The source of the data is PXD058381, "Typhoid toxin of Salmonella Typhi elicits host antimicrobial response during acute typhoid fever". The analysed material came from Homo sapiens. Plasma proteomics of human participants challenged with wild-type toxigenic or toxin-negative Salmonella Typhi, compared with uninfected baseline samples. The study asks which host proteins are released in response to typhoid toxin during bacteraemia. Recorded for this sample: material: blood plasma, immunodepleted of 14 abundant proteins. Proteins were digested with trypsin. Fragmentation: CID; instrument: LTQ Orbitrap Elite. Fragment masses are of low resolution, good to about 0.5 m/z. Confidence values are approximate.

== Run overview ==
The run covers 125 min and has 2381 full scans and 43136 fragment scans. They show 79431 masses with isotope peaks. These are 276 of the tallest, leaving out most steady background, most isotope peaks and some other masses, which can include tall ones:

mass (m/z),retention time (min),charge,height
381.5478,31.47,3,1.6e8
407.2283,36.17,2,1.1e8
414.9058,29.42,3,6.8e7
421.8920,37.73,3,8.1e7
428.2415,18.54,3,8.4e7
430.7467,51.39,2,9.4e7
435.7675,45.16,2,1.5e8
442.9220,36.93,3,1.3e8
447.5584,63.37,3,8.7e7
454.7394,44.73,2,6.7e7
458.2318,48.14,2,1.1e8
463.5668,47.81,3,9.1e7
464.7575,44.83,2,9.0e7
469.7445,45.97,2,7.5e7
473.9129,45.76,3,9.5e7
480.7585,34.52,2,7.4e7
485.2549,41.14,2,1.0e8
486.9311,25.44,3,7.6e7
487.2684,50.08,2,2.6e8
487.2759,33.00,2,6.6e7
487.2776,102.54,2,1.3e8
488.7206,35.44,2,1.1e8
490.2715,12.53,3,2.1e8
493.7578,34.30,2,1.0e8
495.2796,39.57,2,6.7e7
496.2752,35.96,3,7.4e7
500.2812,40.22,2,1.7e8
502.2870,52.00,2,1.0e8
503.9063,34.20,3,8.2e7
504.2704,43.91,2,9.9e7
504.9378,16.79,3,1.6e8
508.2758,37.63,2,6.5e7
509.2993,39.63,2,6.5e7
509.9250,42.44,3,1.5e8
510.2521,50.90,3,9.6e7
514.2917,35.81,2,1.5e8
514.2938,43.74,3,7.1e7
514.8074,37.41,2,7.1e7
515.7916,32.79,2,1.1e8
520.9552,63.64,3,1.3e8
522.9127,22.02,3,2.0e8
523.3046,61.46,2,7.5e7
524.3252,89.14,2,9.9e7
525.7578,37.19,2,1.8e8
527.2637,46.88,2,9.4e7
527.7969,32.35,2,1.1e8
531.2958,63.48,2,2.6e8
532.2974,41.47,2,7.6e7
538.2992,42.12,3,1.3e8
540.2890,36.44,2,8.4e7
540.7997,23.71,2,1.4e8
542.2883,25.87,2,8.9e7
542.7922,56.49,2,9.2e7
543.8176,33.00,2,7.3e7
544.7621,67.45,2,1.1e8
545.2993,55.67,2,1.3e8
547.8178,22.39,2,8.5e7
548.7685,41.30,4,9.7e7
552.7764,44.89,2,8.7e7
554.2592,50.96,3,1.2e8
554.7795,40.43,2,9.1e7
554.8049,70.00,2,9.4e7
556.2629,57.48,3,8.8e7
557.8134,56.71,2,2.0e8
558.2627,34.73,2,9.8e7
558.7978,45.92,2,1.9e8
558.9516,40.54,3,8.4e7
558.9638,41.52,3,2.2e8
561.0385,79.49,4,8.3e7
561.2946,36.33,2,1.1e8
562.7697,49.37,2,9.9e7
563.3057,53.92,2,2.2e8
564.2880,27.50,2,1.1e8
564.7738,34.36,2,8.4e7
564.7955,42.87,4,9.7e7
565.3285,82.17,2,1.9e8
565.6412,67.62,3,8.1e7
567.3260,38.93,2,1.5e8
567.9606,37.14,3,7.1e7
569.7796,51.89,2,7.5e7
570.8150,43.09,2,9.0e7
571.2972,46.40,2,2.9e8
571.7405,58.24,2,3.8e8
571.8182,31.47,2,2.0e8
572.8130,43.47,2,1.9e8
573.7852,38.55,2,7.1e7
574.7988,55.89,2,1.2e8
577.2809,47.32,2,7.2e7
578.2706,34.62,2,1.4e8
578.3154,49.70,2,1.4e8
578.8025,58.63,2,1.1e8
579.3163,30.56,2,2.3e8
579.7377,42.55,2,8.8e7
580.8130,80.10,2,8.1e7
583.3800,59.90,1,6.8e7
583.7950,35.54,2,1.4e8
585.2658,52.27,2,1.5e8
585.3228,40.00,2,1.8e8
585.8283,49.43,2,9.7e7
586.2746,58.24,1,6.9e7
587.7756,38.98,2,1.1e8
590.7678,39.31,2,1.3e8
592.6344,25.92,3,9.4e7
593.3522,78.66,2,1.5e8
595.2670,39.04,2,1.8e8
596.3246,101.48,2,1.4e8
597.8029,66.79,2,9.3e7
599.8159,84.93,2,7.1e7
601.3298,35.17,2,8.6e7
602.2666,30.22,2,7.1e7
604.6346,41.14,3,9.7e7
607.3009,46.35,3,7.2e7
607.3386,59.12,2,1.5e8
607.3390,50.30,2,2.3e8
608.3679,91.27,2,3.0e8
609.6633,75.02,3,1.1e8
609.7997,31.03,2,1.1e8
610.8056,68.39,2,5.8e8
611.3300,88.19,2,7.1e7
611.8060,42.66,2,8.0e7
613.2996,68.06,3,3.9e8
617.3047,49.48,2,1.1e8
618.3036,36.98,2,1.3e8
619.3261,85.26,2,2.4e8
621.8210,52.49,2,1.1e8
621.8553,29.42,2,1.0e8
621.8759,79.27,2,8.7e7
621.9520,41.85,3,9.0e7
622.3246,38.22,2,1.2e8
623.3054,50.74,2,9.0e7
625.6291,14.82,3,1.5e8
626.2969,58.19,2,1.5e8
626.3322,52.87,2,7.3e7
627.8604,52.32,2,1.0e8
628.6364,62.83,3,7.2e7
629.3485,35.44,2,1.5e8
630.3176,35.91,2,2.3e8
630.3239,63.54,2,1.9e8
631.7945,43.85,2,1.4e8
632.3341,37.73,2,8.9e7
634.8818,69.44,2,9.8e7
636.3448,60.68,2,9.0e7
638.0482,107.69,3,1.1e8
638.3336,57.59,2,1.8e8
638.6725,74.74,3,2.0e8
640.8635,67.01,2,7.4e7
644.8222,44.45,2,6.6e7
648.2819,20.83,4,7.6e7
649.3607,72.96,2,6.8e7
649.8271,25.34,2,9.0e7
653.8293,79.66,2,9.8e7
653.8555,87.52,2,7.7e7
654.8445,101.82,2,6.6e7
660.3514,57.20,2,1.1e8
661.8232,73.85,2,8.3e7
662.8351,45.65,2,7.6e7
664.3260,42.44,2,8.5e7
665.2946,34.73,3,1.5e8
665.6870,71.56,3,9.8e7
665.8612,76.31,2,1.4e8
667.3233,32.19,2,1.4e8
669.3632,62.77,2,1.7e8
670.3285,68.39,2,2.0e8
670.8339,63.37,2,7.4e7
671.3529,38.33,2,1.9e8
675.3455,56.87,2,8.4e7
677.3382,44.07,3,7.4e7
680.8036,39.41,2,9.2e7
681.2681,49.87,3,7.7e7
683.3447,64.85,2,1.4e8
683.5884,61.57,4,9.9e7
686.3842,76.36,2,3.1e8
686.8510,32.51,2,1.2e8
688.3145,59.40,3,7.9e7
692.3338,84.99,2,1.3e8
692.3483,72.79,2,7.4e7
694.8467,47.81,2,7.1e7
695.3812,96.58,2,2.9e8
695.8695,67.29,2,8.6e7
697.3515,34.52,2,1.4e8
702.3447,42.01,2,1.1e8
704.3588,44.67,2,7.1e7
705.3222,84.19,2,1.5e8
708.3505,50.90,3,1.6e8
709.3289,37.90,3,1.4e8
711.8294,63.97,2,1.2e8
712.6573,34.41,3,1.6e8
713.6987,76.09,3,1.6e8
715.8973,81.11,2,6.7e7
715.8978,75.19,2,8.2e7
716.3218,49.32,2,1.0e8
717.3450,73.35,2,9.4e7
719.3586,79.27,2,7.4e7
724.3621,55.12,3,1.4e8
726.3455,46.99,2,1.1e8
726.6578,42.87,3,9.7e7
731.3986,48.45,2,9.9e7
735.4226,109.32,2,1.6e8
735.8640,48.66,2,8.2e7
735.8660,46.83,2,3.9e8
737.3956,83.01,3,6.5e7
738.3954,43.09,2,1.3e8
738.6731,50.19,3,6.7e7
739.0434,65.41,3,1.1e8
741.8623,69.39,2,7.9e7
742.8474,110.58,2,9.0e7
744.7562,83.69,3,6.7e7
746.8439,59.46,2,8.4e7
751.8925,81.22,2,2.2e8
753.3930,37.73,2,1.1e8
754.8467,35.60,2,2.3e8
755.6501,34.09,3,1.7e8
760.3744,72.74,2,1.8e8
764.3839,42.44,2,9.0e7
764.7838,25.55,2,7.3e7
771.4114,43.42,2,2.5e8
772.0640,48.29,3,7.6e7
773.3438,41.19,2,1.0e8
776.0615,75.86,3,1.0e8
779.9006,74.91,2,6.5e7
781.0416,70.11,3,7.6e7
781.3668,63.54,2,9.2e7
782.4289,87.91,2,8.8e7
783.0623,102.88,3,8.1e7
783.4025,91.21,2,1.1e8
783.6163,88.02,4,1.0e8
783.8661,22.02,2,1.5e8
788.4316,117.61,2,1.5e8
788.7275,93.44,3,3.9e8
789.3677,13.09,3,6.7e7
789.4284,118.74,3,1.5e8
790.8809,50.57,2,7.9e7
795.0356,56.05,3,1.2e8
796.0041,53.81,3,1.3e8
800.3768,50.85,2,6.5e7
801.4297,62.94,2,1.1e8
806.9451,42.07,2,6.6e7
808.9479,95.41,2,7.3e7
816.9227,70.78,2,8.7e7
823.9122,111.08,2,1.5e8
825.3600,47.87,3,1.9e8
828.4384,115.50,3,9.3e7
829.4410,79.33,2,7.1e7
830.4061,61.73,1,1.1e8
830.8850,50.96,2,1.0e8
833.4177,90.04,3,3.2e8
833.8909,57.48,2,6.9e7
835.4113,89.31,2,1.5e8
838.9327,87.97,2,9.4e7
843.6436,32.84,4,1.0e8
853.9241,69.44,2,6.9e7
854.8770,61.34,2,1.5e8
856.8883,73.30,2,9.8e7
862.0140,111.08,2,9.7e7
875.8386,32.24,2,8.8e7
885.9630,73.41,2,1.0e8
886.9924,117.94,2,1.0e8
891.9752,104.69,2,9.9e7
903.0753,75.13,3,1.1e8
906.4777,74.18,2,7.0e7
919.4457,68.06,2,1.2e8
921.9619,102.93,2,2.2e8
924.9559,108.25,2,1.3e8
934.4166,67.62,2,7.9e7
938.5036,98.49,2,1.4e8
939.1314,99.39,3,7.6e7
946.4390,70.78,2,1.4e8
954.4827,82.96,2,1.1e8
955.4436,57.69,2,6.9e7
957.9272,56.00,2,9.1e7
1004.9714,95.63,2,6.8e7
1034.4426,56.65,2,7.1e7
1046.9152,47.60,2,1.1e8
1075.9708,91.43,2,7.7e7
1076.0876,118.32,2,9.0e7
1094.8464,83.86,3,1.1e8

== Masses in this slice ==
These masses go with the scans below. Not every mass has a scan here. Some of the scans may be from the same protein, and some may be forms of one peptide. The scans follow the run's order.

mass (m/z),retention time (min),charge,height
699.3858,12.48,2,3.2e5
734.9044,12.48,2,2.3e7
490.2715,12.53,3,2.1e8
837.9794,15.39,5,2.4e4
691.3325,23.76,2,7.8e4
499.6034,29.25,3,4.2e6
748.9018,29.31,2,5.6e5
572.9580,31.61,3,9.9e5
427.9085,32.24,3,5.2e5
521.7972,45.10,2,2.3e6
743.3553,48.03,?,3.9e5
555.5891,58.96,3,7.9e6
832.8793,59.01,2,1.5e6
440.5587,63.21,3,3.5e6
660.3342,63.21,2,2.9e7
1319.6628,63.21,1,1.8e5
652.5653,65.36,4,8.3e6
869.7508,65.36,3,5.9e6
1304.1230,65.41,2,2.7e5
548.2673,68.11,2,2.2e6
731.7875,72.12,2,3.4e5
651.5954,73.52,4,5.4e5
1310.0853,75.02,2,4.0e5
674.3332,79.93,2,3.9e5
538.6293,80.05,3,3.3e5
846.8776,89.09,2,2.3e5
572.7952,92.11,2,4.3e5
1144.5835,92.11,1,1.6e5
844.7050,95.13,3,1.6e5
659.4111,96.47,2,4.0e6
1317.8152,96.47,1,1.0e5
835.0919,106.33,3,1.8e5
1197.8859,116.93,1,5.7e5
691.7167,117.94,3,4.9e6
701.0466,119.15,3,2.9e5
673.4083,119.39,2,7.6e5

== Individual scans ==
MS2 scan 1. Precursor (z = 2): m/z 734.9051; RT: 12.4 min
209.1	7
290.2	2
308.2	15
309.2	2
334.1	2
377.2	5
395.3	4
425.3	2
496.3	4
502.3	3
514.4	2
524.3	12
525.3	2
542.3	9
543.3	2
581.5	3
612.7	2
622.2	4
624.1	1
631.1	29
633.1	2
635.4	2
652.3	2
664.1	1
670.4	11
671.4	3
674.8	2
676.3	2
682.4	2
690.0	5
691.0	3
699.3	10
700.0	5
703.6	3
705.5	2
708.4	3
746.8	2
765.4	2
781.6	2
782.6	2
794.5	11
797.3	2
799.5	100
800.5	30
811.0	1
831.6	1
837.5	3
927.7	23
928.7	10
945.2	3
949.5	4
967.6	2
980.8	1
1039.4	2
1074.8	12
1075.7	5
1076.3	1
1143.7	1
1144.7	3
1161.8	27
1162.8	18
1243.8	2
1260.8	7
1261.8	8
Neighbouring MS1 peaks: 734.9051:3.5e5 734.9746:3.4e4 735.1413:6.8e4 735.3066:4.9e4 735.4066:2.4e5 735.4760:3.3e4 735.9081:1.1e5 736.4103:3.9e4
Suggested sequence: AHVSFKPTVAQQR - 99%
From: Inter-alpha-trypsin inhibitor heavy chain H2 (ITIH2, P19823)
Fragment ions: y4 (502.3), y7 (799.5), y8 (927.7), y9 (1074.8), y10 (1161.8), y10^2 (581.5), y11 (1260.8), y11^2 (631.1), y12^2 (699.3), b2 (209.1), b3 (308.2), b4 (395.3), b5 (542.3), b6 (670.4), b9 (967.6), y10-H2O (1143.7), y10-NH3 (1144.7), y11-NH3 (1243.8), b3-H2O (290.2), b4-H2O (377.2), b5-H2O (524.3), a5 (514.4), b5-H2O 13C (525.3), b5 13C (543.3), b6 13C (671.4), y7 13C (800.5), y8 13C (928.7), y9 13C (1075.7), y10 13C (1162.8)

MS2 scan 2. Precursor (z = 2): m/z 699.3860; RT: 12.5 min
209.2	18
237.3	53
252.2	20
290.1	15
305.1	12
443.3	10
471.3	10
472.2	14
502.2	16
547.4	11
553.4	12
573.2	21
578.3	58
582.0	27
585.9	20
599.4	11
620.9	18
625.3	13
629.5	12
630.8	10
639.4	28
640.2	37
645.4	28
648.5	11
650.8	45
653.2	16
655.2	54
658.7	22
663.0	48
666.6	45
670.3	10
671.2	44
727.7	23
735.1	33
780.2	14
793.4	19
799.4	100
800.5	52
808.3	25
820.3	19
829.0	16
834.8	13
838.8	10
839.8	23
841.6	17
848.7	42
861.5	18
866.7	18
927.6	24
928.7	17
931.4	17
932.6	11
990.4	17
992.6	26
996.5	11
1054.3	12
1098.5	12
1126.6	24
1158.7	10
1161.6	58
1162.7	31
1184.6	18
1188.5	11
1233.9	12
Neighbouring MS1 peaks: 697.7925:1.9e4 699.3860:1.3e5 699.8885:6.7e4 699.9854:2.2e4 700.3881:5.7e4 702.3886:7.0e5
Relative to scan 1, the neutral mass is about 71.04 Da lighter. The two peak together, so the shorter may have broken off the longer in the ion source. Recurring here: scan 1's y4, y7, y8, y10 and y11^2. Moved by the same mass: scan 1's b3 to 237.3 (b2 here), b5 to 471.3 (b4 here), b6 to 599.4 (b5 here).
Suggested sequence: HVSFKPTVAQQR - 65%; alternatively another sequence or form - 35%
From: Inter-alpha-trypsin inhibitor heavy chain H2 (ITIH2, P19823), if the peptide is right
Fragment ions: y4 (502.2), y7 (799.4), y8 (927.6), y10 (1161.6), y11^2 (630.8), b2 (237.3), b4 (471.3), b5 (599.4), a2 (209.2), a4 (443.3), y7 13C (800.5), y8 13C (928.7), y10 13C (1162.7)

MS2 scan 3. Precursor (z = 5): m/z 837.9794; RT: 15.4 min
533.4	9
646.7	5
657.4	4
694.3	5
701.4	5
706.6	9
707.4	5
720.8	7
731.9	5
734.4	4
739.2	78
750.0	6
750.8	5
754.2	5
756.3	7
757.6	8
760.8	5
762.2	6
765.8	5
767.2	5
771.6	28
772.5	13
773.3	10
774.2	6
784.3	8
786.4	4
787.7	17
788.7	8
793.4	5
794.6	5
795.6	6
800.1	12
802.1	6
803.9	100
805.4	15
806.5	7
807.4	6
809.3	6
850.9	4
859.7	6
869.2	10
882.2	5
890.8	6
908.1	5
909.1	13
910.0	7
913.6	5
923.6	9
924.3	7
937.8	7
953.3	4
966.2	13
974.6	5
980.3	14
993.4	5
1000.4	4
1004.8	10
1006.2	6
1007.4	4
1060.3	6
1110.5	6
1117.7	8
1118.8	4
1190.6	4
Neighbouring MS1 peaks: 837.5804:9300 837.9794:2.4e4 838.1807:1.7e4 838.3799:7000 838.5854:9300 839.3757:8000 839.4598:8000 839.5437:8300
Suggested sequence: unidentified

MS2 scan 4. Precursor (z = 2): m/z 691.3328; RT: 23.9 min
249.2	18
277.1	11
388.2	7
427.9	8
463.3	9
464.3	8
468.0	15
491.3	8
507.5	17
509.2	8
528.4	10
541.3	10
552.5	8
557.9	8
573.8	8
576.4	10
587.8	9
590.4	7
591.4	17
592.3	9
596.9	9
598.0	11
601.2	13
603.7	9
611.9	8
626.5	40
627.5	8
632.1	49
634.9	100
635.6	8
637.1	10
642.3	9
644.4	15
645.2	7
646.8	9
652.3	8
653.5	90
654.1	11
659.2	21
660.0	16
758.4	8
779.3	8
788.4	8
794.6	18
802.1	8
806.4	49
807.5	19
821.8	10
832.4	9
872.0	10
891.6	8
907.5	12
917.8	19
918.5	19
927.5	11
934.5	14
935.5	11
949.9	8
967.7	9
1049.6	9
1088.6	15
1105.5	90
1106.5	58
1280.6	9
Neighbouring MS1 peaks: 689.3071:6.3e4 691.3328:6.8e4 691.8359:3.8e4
Suggested sequence: IYGNQDTS[Formyl]SQLK - 70%; alternatively IYGNQDTSS[Formyl]QLK - 10%; alternatively IYGNQDT[Formyl]SSQLK - 5%
From: Inter-alpha-trypsin inhibitor heavy chain H2 (ITIH2, P19823)
Fragment ions (first sequence): y3 (388.2), y5 (590.4), y7 (806.4), y8 (934.5), y8^2 (468.0), y10 (1105.5), y11^2 (634.9), b2 (277.1), b5 (576.4), b8 (907.5), y7-H2O (788.4), a2 (249.2), y7 13C (807.5), y8 13C (935.5), y10 13C (1106.5)

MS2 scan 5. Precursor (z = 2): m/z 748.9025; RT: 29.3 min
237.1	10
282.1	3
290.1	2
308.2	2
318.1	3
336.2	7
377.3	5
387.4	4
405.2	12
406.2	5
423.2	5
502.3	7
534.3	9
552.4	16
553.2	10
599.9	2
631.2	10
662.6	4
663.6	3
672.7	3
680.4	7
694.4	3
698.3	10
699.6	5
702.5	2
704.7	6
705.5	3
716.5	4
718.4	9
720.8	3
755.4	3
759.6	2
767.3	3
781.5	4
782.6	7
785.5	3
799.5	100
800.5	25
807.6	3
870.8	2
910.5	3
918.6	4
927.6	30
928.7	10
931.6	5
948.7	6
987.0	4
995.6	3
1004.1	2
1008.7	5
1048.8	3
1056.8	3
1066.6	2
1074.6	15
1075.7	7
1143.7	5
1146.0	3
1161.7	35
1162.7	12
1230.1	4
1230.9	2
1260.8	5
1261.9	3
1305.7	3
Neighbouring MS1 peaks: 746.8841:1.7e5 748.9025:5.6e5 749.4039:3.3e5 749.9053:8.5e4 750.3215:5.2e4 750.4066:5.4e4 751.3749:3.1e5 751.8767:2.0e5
Against scan 1, the neutral mass is about 27.99 Da heavier. Recurring here: that scan's y4, y7, y8, y9, y10, y11 and y11^2. Moved by the same mass: scan 1's b2 to 237.1, b3 to 336.2, b4 to 423.2, b6 to 698.3, b9 to 995.6.
Suggested sequence: [Formyl]-AHVSFKPTVAQQR - 90%
From: Inter-alpha-trypsin inhibitor heavy chain H2 (ITIH2, P19823)
Fragment ions: y4 (502.3), y6 (702.5), y7 (799.5), y8 (927.6), y9 (1074.6), y10 (1161.7), y11 (1260.8), y11^2 (631.2), b2 (237.1), b3 (336.2), b4 (423.2), b6 (698.3), b9 (995.6), b10 (1066.6), y7-H2O (781.5), y8-NH3 (910.5), y10-H2O (1143.7), b3-H2O (318.1), b4-H2O (405.2), b5-H2O (552.4), b6-H2O (680.4), b12-NH3 (1305.7), a3 (308.2), y7 13C (800.5), y8 13C (928.7), y9 13C (1075.7), y10 13C (1162.7), y11 13C (1261.9)

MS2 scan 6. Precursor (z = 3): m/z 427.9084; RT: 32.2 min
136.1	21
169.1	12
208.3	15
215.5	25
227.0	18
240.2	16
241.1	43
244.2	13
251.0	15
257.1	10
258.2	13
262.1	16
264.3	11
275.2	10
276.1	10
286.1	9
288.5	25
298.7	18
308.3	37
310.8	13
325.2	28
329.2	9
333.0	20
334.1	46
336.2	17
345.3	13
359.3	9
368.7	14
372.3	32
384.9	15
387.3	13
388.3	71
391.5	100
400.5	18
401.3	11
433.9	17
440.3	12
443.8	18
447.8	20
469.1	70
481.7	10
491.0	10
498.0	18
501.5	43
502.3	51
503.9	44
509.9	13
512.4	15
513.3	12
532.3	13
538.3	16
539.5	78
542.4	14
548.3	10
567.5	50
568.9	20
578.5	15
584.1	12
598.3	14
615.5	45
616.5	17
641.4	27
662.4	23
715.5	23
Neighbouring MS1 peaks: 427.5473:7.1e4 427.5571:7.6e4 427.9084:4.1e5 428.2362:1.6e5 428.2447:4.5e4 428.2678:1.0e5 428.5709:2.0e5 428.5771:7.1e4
Suggested sequence: E[Dehydrated]KGEIQNILQK - 45%; alternatively EKGE[Dehydrated]IQNILQK - 40%; alternatively another sequence or form - 15%
From: Plasma kallikrein (KLKB1, P03952)
Fragment ions (first sequence): y2 (275.2), y3 (388.3), y4 (501.5), y5 (615.5), y5^2 (308.3), y6^2 (372.3), b2 (240.2), b5 (539.5), b6^2 (334.1), b7^2 (391.5), b8^2 (447.8), y5 13C (616.5)

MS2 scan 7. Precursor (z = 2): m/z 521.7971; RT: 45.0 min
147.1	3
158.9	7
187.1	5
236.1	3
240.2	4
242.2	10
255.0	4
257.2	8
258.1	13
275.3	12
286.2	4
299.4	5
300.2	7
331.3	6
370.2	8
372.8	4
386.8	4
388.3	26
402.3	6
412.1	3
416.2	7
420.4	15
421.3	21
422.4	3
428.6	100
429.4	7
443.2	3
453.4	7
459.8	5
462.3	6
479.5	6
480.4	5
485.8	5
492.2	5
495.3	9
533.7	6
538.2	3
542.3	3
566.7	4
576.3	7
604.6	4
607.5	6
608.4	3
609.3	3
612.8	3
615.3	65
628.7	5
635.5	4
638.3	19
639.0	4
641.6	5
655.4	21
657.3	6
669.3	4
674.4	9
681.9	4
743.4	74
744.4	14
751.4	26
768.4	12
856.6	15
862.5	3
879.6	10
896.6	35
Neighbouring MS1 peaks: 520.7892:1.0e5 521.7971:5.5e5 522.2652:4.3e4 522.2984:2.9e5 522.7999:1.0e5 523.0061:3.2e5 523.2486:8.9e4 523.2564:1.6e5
Suggested sequence: GEIQNILQK - 99%
From: Plasma kallikrein (KLKB1, P03952)
Fragment ions: y1 (147.1), y2 (275.3), y3 (388.3), y5 (615.3), y6 (743.4), y7 (856.6), b2 (187.1), b3 (300.2), b5 (542.3), b6 (655.4), b7 (768.4), b8 (896.6), y2-H2O (257.2), y2-NH3 (258.1), b6-NH3 (638.3), b7-NH3 (751.4), b8-NH3 (879.6), y6 13C (744.4)

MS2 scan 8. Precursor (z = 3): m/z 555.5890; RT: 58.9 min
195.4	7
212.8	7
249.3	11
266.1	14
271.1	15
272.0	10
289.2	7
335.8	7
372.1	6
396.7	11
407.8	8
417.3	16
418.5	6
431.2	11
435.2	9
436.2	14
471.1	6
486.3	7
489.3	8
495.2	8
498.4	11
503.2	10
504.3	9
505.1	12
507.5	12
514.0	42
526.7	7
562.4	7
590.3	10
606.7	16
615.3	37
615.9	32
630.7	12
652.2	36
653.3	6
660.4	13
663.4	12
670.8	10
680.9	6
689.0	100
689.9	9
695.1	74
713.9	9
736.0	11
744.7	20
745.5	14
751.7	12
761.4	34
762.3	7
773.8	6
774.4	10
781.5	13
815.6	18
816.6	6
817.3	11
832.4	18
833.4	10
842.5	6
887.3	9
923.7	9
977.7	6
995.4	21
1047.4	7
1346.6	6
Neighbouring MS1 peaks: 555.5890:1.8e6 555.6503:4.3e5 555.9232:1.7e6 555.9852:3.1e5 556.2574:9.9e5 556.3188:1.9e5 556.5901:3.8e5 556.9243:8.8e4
Suggested sequence: C[Carbamidomethyl]QFFSYATQTFHK - 99%
From: Plasma kallikrein (KLKB1, P03952)
Fragment ions: y3 (431.2), y5 (660.4), y6 (761.4), y7 (832.4), y8 (995.4), y8^2 (498.4), y10^2 (615.3), y11^2 (689.0), b2 (289.2), b3 (436.2), b8^2 (503.2), y2-H2O (266.1), y6-H2O^2 (372.1), y7-H2O^2 (407.8), y8-H2O^2 (489.3), b2-H2O (271.1), b5-H2O (652.2), y6 13C (762.3)

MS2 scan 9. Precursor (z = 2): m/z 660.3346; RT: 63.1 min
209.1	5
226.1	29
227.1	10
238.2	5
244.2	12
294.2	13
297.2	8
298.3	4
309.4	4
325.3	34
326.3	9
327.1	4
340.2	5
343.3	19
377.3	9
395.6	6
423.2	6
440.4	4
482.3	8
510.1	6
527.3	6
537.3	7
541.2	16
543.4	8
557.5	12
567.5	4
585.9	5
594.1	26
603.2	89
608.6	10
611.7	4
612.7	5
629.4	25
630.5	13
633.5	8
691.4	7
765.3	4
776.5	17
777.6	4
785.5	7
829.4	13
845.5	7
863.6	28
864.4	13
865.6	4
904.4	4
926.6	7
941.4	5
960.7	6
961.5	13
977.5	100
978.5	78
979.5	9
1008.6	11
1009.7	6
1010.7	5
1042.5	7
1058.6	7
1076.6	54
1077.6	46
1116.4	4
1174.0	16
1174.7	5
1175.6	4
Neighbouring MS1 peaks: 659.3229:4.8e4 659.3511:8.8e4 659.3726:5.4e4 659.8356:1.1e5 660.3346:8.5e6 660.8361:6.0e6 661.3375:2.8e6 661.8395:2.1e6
Suggested sequence: DKVNSFFSTFK - 99%
From: Apolipoprotein A-IV (APOA4, P06727)
Fragment ions: y2 (294.2), y4 (482.3), y5 (629.4), y6 (776.5), y7 (863.6), y8 (977.5), y9 (1076.6), y10^2 (603.2), b2 (244.2), b3 (343.3), b6 (691.4), y3-H2O (377.3), y7-H2O (845.5), y9-H2O (1058.6), y10-H2O^2 (594.1), b2-H2O (226.1), b3-H2O (325.3), b5-NH3 (527.3), y5 13C (630.5), y6 13C (777.6), y7 13C (864.4), y8 13C (978.5), y9 13C (1077.6)

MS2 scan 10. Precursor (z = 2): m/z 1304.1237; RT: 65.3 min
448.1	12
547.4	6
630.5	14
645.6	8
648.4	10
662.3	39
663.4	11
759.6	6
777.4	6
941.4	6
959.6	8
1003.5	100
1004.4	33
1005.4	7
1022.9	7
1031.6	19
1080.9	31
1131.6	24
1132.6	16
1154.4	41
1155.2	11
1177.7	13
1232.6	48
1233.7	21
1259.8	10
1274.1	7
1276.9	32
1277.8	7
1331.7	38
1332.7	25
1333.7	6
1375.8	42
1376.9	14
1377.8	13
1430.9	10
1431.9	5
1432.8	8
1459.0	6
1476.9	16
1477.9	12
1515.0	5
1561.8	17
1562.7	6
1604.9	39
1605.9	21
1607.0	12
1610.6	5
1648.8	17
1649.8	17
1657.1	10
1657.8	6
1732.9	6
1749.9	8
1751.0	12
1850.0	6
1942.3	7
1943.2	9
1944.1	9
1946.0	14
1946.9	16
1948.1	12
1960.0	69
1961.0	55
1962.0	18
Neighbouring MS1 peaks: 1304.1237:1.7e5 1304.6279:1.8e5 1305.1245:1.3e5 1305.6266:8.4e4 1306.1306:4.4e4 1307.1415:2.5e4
Suggested sequence: YHFVTPLTSMVVTKPEDNEDER - 99%
From: Inter-alpha-trypsin inhibitor heavy chain H3 (ITIH3, Q06033)
Fragment ions: y5 (662.3), y6 (777.4), y8 (1003.5), y9 (1131.6), y10 (1232.6), y11 (1331.7), y12 (1430.9), y13 (1561.8), y14 (1648.8), y15 (1749.9), y17 (1960.0), y19^2 (1080.9), y20^2 (1154.4), b4 (547.4), b5 (648.4), b8 (959.6), b10 (1177.7), b11 (1276.9), b12 (1375.8), b13 (1476.9), b14 (1604.9), b17 (1946.0), y15-NH3 (1732.9), b5-H2O (630.5), b13-H2O (1459.0), y5 13C (663.4), y8 13C (1004.4), y9 13C (1132.6), y10 13C (1233.7), b11 13C (1277.8), y11 13C (1332.7), b12 13C (1376.9), y12 13C (1431.9), b13 13C (1477.9), y13 13C (1562.7), b14 13C (1605.9), y14 13C (1649.8), b17 13C (1946.9), y17 13C (1961.0)

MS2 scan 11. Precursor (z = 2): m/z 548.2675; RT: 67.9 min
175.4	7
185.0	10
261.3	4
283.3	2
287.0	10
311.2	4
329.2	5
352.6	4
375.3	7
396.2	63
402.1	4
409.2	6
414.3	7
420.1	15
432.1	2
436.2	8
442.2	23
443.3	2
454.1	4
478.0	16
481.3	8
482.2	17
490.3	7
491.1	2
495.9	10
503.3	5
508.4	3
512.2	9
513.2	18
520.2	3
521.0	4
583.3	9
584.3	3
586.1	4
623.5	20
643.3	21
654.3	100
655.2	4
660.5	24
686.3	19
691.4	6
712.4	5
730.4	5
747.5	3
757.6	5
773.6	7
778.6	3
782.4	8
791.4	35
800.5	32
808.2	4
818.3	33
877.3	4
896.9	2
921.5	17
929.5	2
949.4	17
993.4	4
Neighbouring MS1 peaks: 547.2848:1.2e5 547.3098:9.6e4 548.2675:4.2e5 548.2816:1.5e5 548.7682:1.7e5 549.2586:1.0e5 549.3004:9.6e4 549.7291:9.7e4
Suggested sequence: [Formyl]-LYHAFSAMK - 85%; alternatively another sequence or form - 15%
From: Plasma protease C1 inhibitor (SERPING1, P05155)
Fragment ions: y4 (436.2), y5 (583.3), y6 (654.3), y7 (791.4), y7^2 (396.2), y8^2 (478.0), b3 (442.2), b4 (513.2), b5 (660.5), b6 (747.5), b7 (818.3), b8 (949.4), b2-H2O (287.0), b5-NH3 (643.3), b7-H2O (800.5), a3 (414.3), b3 13C (443.3), y5 13C (584.3), y6 13C (655.2)

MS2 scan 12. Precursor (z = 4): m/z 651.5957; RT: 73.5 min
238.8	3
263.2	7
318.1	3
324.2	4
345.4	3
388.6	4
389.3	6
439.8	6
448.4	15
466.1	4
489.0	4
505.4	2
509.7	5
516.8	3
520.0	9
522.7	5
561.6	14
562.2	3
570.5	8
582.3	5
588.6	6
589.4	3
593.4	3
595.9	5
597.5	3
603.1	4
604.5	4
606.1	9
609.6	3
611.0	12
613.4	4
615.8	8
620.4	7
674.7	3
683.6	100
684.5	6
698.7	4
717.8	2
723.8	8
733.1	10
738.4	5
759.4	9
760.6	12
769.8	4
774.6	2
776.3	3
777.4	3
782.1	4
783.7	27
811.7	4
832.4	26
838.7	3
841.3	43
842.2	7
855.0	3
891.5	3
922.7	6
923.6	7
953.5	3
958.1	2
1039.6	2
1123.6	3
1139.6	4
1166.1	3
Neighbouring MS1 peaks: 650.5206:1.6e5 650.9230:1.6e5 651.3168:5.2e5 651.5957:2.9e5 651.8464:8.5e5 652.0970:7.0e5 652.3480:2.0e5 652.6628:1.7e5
Suggested sequence: LFHTNFYDTVGTIQLINDHVKK - 90%
From: Kallistatin (SERPINA4, P29622)
Fragment ions: y12^2 (683.6), y13^2 (733.1), y14^2 (783.7), y15^2 (841.3), y16^2 (922.7), b5 (613.4), b6 (760.6), b8^2 (520.0), b9 (1139.6), b9^2 (570.5), b10-H2O^2 (611.0), y15-H2O^2 or y15-NH3^2 (832.4)

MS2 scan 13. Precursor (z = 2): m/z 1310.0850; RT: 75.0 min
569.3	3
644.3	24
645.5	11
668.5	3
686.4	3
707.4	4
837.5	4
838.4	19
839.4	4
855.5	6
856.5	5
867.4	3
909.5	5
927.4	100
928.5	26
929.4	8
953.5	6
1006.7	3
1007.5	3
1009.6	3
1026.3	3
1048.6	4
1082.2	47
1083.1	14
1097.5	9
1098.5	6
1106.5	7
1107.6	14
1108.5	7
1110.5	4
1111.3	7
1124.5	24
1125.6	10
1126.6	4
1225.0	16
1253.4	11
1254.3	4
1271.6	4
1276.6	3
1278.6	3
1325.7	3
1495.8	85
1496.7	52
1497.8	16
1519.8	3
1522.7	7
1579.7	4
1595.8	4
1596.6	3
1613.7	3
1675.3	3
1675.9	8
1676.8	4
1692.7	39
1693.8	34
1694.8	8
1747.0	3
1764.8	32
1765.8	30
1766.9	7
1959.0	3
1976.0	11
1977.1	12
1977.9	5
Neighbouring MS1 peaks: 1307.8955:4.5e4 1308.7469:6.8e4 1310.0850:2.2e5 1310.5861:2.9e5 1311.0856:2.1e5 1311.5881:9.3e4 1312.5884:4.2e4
Suggested sequence: NGPMGPPGM[Oxidation]PGVPGPM[Dioxidation]GIPGEPGEEGR - 35%; alternatively another sequence or form - 65%
From: Complement C1q subcomponent subunit C (C1QC, P02747), if the peptide is right
Fragment ions: y6 (644.3), y9 (927.4), y11 (1097.5), y18 (1764.8), y22^2 (1082.2), y23^2 (1110.5), y25^2 (1225.0), y26^2 (1253.4), b9 (855.5), b12 (1108.5), b16 (1522.7), b17 (1579.7), b18 (1692.7), b21 (1976.0), y9-H2O (909.5), y18-H2O (1747.0), b9-H2O (837.5), b9-NH3 (838.4), b21-NH3 (1959.0), y6 13C (645.5), b9-NH3 13C (839.4), y9 13C (928.5), y11 13C (1098.5), b18 13C (1693.8), y18 13C (1765.8), b21 13C (1977.1)

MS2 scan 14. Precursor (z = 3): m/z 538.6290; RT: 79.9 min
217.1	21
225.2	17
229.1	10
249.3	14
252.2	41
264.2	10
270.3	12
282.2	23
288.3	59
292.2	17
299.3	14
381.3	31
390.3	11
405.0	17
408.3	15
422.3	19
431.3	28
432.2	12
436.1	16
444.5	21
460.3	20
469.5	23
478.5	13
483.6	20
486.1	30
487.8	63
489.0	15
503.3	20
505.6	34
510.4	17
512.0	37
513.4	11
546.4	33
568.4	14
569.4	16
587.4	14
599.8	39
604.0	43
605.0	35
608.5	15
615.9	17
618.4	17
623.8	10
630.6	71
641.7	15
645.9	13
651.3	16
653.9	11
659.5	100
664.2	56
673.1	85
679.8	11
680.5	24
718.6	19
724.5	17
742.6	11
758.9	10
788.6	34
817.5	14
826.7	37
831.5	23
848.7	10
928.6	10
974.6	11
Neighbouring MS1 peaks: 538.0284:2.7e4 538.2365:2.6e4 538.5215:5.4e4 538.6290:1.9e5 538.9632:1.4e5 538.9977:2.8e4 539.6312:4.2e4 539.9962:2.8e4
Suggested sequence: [Formyl]-LKEEIGKELEELR - 75%; alternatively LK[Formyl]EEIGKELEELR - 10%; alternatively another sequence or form - 15%
From: Apolipoprotein A-IV (APOA4, P06727)
Fragment ions (first sequence): y2 (288.3), y4 (546.4), y5 (659.5), y6 (788.6), y10^2 (608.5), y11^2 (673.1), b7 (826.7), b10^2 (599.8), b11^2 (664.2), b2-H2O (252.2), b6-H2O (680.5), b7-H2O^2 (405.0), b8-H2O^2 (469.5), b2 or y2-H2O (270.3), b8^2 or y8-H2O^2 (478.5)

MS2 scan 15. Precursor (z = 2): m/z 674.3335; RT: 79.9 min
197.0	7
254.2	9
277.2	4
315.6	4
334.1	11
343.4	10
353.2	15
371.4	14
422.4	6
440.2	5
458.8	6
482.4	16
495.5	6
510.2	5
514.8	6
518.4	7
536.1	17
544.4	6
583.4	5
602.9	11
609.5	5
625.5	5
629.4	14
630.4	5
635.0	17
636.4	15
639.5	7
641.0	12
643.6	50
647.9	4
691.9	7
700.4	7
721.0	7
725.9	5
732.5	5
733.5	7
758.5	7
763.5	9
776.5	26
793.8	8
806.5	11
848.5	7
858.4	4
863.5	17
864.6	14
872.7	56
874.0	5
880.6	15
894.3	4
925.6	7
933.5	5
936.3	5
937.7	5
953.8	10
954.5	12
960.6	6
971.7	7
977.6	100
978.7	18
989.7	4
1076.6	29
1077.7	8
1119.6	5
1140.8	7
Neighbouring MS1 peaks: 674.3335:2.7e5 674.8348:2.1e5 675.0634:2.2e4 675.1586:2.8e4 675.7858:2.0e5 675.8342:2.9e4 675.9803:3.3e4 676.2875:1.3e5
Against scan 9, the neutral mass is about 28.00 Da heavier. Recurring here: scan 9's y4, y5, y6, y7, y8, y9 and y10^2. Moved by the same mass: that scan's b3 to 371.4.
Suggested sequence: [Formyl]-DKVNSFFSTFK - 85%; alternatively another sequence or form - 15%
From: Apolipoprotein A-IV (APOA4, P06727)
Fragment ions: y4 (482.4), y5 (629.4), y6 (776.5), y7 (863.5), y8 (977.6), y9 (1076.6), y10^2 (602.9), b3 (371.4), y2-NH3 (277.2), y6-H2O (758.5), y8-NH3 (960.6), b2-H2O (254.2), b3-H2O (353.2), b7-H2O (848.5), a3 (343.4), a5 (544.4), a8 (925.6), y5 13C (630.4), y8 13C (978.7), y9 13C (1077.7)

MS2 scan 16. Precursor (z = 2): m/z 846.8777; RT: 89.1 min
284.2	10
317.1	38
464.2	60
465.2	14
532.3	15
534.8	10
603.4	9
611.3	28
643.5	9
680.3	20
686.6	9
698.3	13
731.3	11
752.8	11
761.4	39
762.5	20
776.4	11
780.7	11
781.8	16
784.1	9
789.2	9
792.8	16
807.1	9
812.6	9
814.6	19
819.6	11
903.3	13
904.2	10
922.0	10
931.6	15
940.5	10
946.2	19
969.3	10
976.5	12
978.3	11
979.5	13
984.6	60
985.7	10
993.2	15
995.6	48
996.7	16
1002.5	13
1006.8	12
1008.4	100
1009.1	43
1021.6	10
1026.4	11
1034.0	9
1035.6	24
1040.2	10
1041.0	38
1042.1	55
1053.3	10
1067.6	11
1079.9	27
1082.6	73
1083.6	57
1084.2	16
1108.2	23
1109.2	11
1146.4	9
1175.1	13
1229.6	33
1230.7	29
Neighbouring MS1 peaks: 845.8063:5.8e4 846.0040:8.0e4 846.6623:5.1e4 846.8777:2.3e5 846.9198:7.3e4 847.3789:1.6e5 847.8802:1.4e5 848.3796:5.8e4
Compared with scan 8, the neutral mass is about 28.00 Da heavier. Shared peaks include that scan's y6 and y8. Shifted by that mass: that scan's b2 to 317.1, b3 to 464.2.
Suggested sequence: [Formyl]-C[Carbamidomethyl]QFFSYATQTFHK - 90%
From: Plasma kallikrein (KLKB1, P03952)
Fragment ions: y2 (284.2), y4 (532.3), y6 (761.4), y8 (995.6), y9 (1082.6), y10 (1229.6), y12^2 (752.8), b2 (317.1), b3 (464.2), b4 (611.3), b5 (698.3), b3 13C (465.2), y6 13C (762.5), y8 13C (996.7), y9 13C (1083.6), y10 13C (1230.7)

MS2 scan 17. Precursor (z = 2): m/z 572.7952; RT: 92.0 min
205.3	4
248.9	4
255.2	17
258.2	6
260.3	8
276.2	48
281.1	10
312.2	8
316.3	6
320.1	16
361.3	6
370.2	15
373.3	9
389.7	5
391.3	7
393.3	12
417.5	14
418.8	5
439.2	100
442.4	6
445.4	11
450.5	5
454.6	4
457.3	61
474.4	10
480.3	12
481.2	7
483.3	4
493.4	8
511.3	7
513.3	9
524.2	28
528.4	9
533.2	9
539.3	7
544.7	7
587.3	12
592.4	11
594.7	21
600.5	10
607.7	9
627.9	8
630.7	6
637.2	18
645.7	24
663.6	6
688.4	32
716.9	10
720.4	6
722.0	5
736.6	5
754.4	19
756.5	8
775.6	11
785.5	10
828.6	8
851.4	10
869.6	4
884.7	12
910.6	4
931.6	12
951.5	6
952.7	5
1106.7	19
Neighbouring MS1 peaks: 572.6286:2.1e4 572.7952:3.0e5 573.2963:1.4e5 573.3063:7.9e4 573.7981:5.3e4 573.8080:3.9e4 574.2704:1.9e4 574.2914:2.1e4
Suggested sequence: [Formyl]-LLDSLPSDTR - 90%
From: Plasma protease C1 inhibitor (SERPING1, P05155)
Fragment ions: y2 (276.2), y3 (391.3), y6 (688.4), b2 (255.2), b3 (370.2), b4 (457.3), b7 (754.4), b8 (869.6), y2-H2O (258.2), y9-H2O^2 (493.4), b4-H2O (439.2), b7-H2O (736.6), b8-H2O (851.4)

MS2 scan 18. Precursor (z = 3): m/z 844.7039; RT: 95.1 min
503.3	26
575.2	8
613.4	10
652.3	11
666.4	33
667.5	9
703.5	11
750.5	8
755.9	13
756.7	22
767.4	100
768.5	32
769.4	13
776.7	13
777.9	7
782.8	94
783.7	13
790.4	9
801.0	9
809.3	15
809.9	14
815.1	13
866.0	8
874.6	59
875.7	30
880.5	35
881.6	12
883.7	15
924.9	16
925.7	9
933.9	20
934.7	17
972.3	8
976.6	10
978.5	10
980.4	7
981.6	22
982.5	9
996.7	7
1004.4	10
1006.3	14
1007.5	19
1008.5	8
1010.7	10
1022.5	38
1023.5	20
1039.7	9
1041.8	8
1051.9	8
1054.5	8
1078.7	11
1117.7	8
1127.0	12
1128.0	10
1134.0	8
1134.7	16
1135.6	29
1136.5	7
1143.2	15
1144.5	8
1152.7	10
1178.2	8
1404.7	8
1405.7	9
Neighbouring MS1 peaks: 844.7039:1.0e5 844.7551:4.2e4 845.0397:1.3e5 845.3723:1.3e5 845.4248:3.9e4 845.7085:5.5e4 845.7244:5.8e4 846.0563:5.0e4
Suggested sequence: SC[Carbamidomethyl]PTC[Carbamidomethyl]TDSLLN[Ammonia-loss]GDFTITYDVNR - 35%; alternatively another sequence or form - 65%
From: Inter-alpha-trypsin inhibitor heavy chain H3 (ITIH3, Q06033), if the peptide is right
Fragment ions: y4 (503.3), y5 (666.4), y6 (767.4), y7 (880.5), y8 (981.6), y13^2 (755.9), y20^2 (1143.2), b9 (1022.5), b10 (1135.6), b13 (1404.7), b16^2 (883.7), b17^2 (933.9), y6-NH3 (750.5), b9-H2O (1004.4), b16-H2O^2 (874.6), y5 13C (667.5), y6 13C (768.5), y7 13C (881.6), y8 13C (982.5), b9 13C (1023.5), b10 13C (1136.5), b13 13C (1405.7)

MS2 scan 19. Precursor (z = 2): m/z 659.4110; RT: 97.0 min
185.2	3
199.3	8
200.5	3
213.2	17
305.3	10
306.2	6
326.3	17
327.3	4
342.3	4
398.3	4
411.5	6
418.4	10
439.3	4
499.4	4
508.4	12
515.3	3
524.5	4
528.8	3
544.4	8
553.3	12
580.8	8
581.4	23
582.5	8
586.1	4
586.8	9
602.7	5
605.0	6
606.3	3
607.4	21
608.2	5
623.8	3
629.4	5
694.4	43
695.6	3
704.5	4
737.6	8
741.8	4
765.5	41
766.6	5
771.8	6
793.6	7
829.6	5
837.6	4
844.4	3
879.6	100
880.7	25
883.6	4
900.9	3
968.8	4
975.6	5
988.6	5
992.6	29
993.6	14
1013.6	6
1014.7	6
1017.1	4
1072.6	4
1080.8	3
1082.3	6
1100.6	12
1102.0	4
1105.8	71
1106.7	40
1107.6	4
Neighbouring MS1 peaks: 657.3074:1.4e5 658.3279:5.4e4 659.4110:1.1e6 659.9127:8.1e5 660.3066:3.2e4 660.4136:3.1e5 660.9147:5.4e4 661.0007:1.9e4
Suggested sequence: LVLLNAIYLSAK - 99%
From: Plasma protease C1 inhibitor (SERPING1, P05155)
Fragment ions: y3 (305.3), y4 (418.4), y5 (581.4), y6 (694.4), y7 (765.5), y8 (879.6), y9 (992.6), y10 (1105.8), b2 (213.2), b3 (326.3), b4 (439.3), b5 (553.3), b7 (737.6), b9 (1013.6), b10 (1100.6), y9-NH3 (975.6), y10-H2O^2 (544.4), b6-NH3 (607.4), b8-NH3 (883.6), a2 (185.2), y5 13C (582.5), b6-NH3 13C (608.2), y6 13C (695.6), y7 13C (766.6), y8 13C (880.7), y9 13C (993.6), y10 13C (1106.7)

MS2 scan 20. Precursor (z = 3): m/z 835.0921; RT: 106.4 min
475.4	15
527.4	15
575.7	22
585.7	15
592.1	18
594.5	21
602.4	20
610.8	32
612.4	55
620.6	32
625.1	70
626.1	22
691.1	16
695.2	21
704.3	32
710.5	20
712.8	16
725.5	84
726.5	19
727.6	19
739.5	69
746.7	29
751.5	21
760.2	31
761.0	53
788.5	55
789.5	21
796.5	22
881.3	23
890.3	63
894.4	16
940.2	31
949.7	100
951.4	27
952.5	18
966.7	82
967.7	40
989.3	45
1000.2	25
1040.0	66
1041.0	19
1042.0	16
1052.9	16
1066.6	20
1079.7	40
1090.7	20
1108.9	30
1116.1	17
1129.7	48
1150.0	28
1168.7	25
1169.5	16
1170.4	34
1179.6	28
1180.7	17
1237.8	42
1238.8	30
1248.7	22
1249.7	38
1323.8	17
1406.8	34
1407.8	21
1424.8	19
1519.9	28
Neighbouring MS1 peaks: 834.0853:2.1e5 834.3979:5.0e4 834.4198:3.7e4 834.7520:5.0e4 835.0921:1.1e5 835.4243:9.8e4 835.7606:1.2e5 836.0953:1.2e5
Suggested sequence: [Formyl]-LFHTNFYDTVGTIQLINDHVK - 75%; alternatively another sequence or form - 25%
From: Kallistatin (SERPINA4, P29622), if the peptide is right
Fragment ions: y5 (612.4), y6 (725.5), y8 (966.7), y9 (1079.7), y11 (1237.8), y17^2 (989.3), y18^2 (1040.0), y19^3 (739.5), b4 (527.4), b6 (788.5), b7 (951.4), b8 (1066.6), b11 (1323.8), b12 (1424.8), b12^2 (712.8), b15^2 (890.3), b19^2 (1129.7), y8-NH3 (949.7), y13-H2O^2 (710.5), b10-H2O (1248.7), b10-H2O^2 (625.1), b13-H2O (1519.9), b20-H2O^2 (1170.4), y6 13C (726.5), b6 13C (789.5), b7 13C (952.5), y8 13C (967.7), y11 13C (1238.8)

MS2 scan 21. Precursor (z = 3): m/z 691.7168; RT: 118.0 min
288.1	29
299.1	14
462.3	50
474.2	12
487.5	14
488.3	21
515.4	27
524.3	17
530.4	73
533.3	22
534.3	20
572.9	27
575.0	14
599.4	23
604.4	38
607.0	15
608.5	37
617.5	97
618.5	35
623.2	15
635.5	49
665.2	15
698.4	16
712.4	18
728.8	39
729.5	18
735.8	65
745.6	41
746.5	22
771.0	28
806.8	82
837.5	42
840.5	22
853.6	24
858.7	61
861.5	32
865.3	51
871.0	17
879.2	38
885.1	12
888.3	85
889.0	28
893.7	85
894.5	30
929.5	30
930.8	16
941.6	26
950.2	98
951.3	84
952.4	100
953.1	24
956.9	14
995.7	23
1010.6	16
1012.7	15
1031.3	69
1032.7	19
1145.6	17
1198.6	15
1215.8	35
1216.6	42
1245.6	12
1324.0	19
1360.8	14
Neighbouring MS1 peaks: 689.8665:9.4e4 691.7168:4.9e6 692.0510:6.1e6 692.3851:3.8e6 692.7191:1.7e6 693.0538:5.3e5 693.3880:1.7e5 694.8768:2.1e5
Suggested sequence: GLQYAAQEGLLALQSELLR - 99%
From: Lipopolysaccharide-binding protein (LBP, P18428)
Fragment ions: y4 (530.4), y5 (617.5), y6 (745.6), y7 (858.7), y8 (929.5), y11^2 (607.0), y13^2 (735.8), y14^2 (771.0), y15^2 (806.8), y16^2 (888.3), y17^2 (952.4), b3 (299.1), b4 (462.3), b5 (533.3), b6 (604.4), b8 (861.5), b11^2 (572.9), b12 (1215.8), b12^2 (608.5), b13^2 (665.2), b14^2 (728.8), b17^2 (893.7), b18^2 (950.2), y7-H2O (840.5), b5-H2O (515.4), y5-H2O or b12-H2O^2 (599.4), y5 13C (618.5), y6 13C (746.5)

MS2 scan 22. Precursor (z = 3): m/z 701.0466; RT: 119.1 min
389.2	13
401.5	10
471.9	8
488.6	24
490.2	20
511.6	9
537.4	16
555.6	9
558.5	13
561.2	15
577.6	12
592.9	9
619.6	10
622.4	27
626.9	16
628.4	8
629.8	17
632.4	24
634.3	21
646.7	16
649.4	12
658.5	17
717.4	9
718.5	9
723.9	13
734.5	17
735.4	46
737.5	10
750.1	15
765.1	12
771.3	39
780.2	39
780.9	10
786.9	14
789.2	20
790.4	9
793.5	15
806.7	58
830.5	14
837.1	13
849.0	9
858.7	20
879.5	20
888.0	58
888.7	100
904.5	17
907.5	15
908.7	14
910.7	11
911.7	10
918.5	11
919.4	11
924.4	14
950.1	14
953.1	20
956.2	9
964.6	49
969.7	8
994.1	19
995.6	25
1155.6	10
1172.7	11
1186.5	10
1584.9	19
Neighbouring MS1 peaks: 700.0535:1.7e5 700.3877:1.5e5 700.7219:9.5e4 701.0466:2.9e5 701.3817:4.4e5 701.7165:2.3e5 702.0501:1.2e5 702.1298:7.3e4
Suggested sequence: [Formyl]-GLQYAAQEGLLALQSELLR - 40%; alternatively another sequence or form - 60%
From: Lipopolysaccharide-binding protein (LBP, P18428), if the peptide is right
Fragment ions: y3 (401.5), y7 (858.7), y13^2 (735.4), y14^2 (771.3), y15^2 (806.7), y16^2 (888.0), b4 (490.2), b5 (561.2), b6 (632.4), b11 (1172.7), b12^2 (622.4), b15^2 (786.9), b17^2 (907.5)

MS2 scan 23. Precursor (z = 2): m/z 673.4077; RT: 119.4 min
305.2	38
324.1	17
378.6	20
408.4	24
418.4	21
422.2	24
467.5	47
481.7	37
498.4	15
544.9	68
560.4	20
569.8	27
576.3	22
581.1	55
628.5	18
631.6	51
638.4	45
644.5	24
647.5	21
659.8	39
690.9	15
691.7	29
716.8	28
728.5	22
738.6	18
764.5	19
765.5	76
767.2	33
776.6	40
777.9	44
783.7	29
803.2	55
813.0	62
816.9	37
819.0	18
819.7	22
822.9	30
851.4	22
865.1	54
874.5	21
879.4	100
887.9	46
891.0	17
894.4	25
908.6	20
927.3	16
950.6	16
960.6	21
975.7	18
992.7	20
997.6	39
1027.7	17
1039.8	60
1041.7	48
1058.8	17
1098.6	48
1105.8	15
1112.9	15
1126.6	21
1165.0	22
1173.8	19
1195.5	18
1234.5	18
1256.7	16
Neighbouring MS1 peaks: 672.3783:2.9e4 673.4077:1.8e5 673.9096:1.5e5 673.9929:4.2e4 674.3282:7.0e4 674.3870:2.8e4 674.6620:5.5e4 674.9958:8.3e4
Compared with scan 19, the neutral mass is about 27.99 Da heavier. Shared peaks include scan 19's y3, y4, y7, y8, y9 and y10. Shifted by that mass: scan 19's b4 to 467.5, b9 to 1041.7.
Suggested sequence: [Formyl]-LVLLNAIYLSAK - 85%; alternatively another sequence or form - 15%
From: Plasma protease C1 inhibitor (SERPING1, P05155)
Fragment ions: y3 (305.2), y4 (418.4), y7 (765.5), y8 (879.4), y9 (992.7), y10 (1105.8), b4 (467.5), b9 (1041.7), y5 or b5 (581.1)

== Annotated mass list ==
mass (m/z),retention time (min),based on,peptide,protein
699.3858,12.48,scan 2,HVSFKPTVAQQR (uncertain),"ITIH2, if the peptide is right"
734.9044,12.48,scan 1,AHVSFKPTVAQQR,ITIH2
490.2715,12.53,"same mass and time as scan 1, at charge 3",AHVSFKPTVAQQR,ITIH2
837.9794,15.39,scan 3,unknown,-
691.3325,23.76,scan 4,IYGNQDTS[Formyl]SQLK (site uncertain),ITIH2
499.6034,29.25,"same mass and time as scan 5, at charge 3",[Formyl]-AHVSFKPTVAQQR,ITIH2
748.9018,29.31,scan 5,[Formyl]-AHVSFKPTVAQQR,ITIH2
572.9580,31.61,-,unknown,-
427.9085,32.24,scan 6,E[Dehydrated]KGEIQNILQK (site uncertain),KLKB1
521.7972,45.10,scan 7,GEIQNILQK,KLKB1
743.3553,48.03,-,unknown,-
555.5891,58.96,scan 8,C[Carbamidomethyl]QFFSYATQTFHK,KLKB1
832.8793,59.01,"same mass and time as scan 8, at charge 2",C[Carbamidomethyl]QFFSYATQTFHK,KLKB1
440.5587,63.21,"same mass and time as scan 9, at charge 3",DKVNSFFSTFK,APOA4
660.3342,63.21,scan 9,DKVNSFFSTFK,APOA4
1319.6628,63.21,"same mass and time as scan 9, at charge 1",DKVNSFFSTFK,APOA4
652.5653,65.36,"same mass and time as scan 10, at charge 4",YHFVTPLTSMVVTKPEDNEDER,ITIH3
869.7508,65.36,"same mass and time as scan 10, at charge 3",YHFVTPLTSMVVTKPEDNEDER,ITIH3
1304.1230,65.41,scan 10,YHFVTPLTSMVVTKPEDNEDER,ITIH3
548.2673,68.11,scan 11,[Formyl]-LYHAFSAMK,SERPING1
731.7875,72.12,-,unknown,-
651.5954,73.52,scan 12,LFHTNFYDTVGTIQLINDHVKK,SERPINA4
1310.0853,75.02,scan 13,NGPMGPPGM[Oxidation]PGVPGPM[Dioxidation]GIPGEPGEEGR (only a guess),"C1QC, if the peptide is right"
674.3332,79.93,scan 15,[Formyl]-DKVNSFFSTFK,APOA4
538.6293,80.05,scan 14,[Formyl]-LKEEIGKELEELR (site uncertain),APOA4
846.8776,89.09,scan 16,[Formyl]-C[Carbamidomethyl]QFFSYATQTFHK,KLKB1
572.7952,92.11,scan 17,[Formyl]-LLDSLPSDTR,SERPING1
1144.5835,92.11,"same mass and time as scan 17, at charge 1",[Formyl]-LLDSLPSDTR,SERPING1
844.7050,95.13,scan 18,SC[Carbamidomethyl]PTC[Carbamidomethyl]TDSLLN[Ammonia-loss]GDFTITYDVNR (only a guess),"ITIH3, if the peptide is right"
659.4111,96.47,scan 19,LVLLNAIYLSAK,SERPING1
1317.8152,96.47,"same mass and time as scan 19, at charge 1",LVLLNAIYLSAK,SERPING1
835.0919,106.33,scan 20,[Formyl]-LFHTNFYDTVGTIQLINDHVK (uncertain),"SERPINA4, if the peptide is right"
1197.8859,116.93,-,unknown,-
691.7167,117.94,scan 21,GLQYAAQEGLLALQSELLR,LBP
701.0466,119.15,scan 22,[Formyl]-GLQYAAQEGLLALQSELLR (only a guess),"LBP, if the peptide is right"
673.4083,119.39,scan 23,[Formyl]-LVLLNAIYLSAK,SERPING1

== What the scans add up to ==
- Scans 1, 4 and 5: 2 peptides of Inter-alpha-trypsin inhibitor heavy chain H2 (ITIH2, P19823). These scans cover residues 247-259 and 476-487 of its 946 residues. Scan 2 may belong here too.
- Scans 6, 7, 8 and 16: 3 peptides of Plasma kallikrein (KLKB1, P03952). These scans cover residues 147-159 and 527-537 of its 638 residues.
- Scans 9, 14 and 15: 2 peptides of Apolipoprotein A-IV (APOA4, P06727). These scans cover residues 98-110 and 349-359 of its 396 residues.
- Scans 11, 17, 19 and 23: 3 peptides of Plasma protease C1 inhibitor (SERPING1, P05155). These scans cover residues 153-161 and 277-298 of its 500 residues.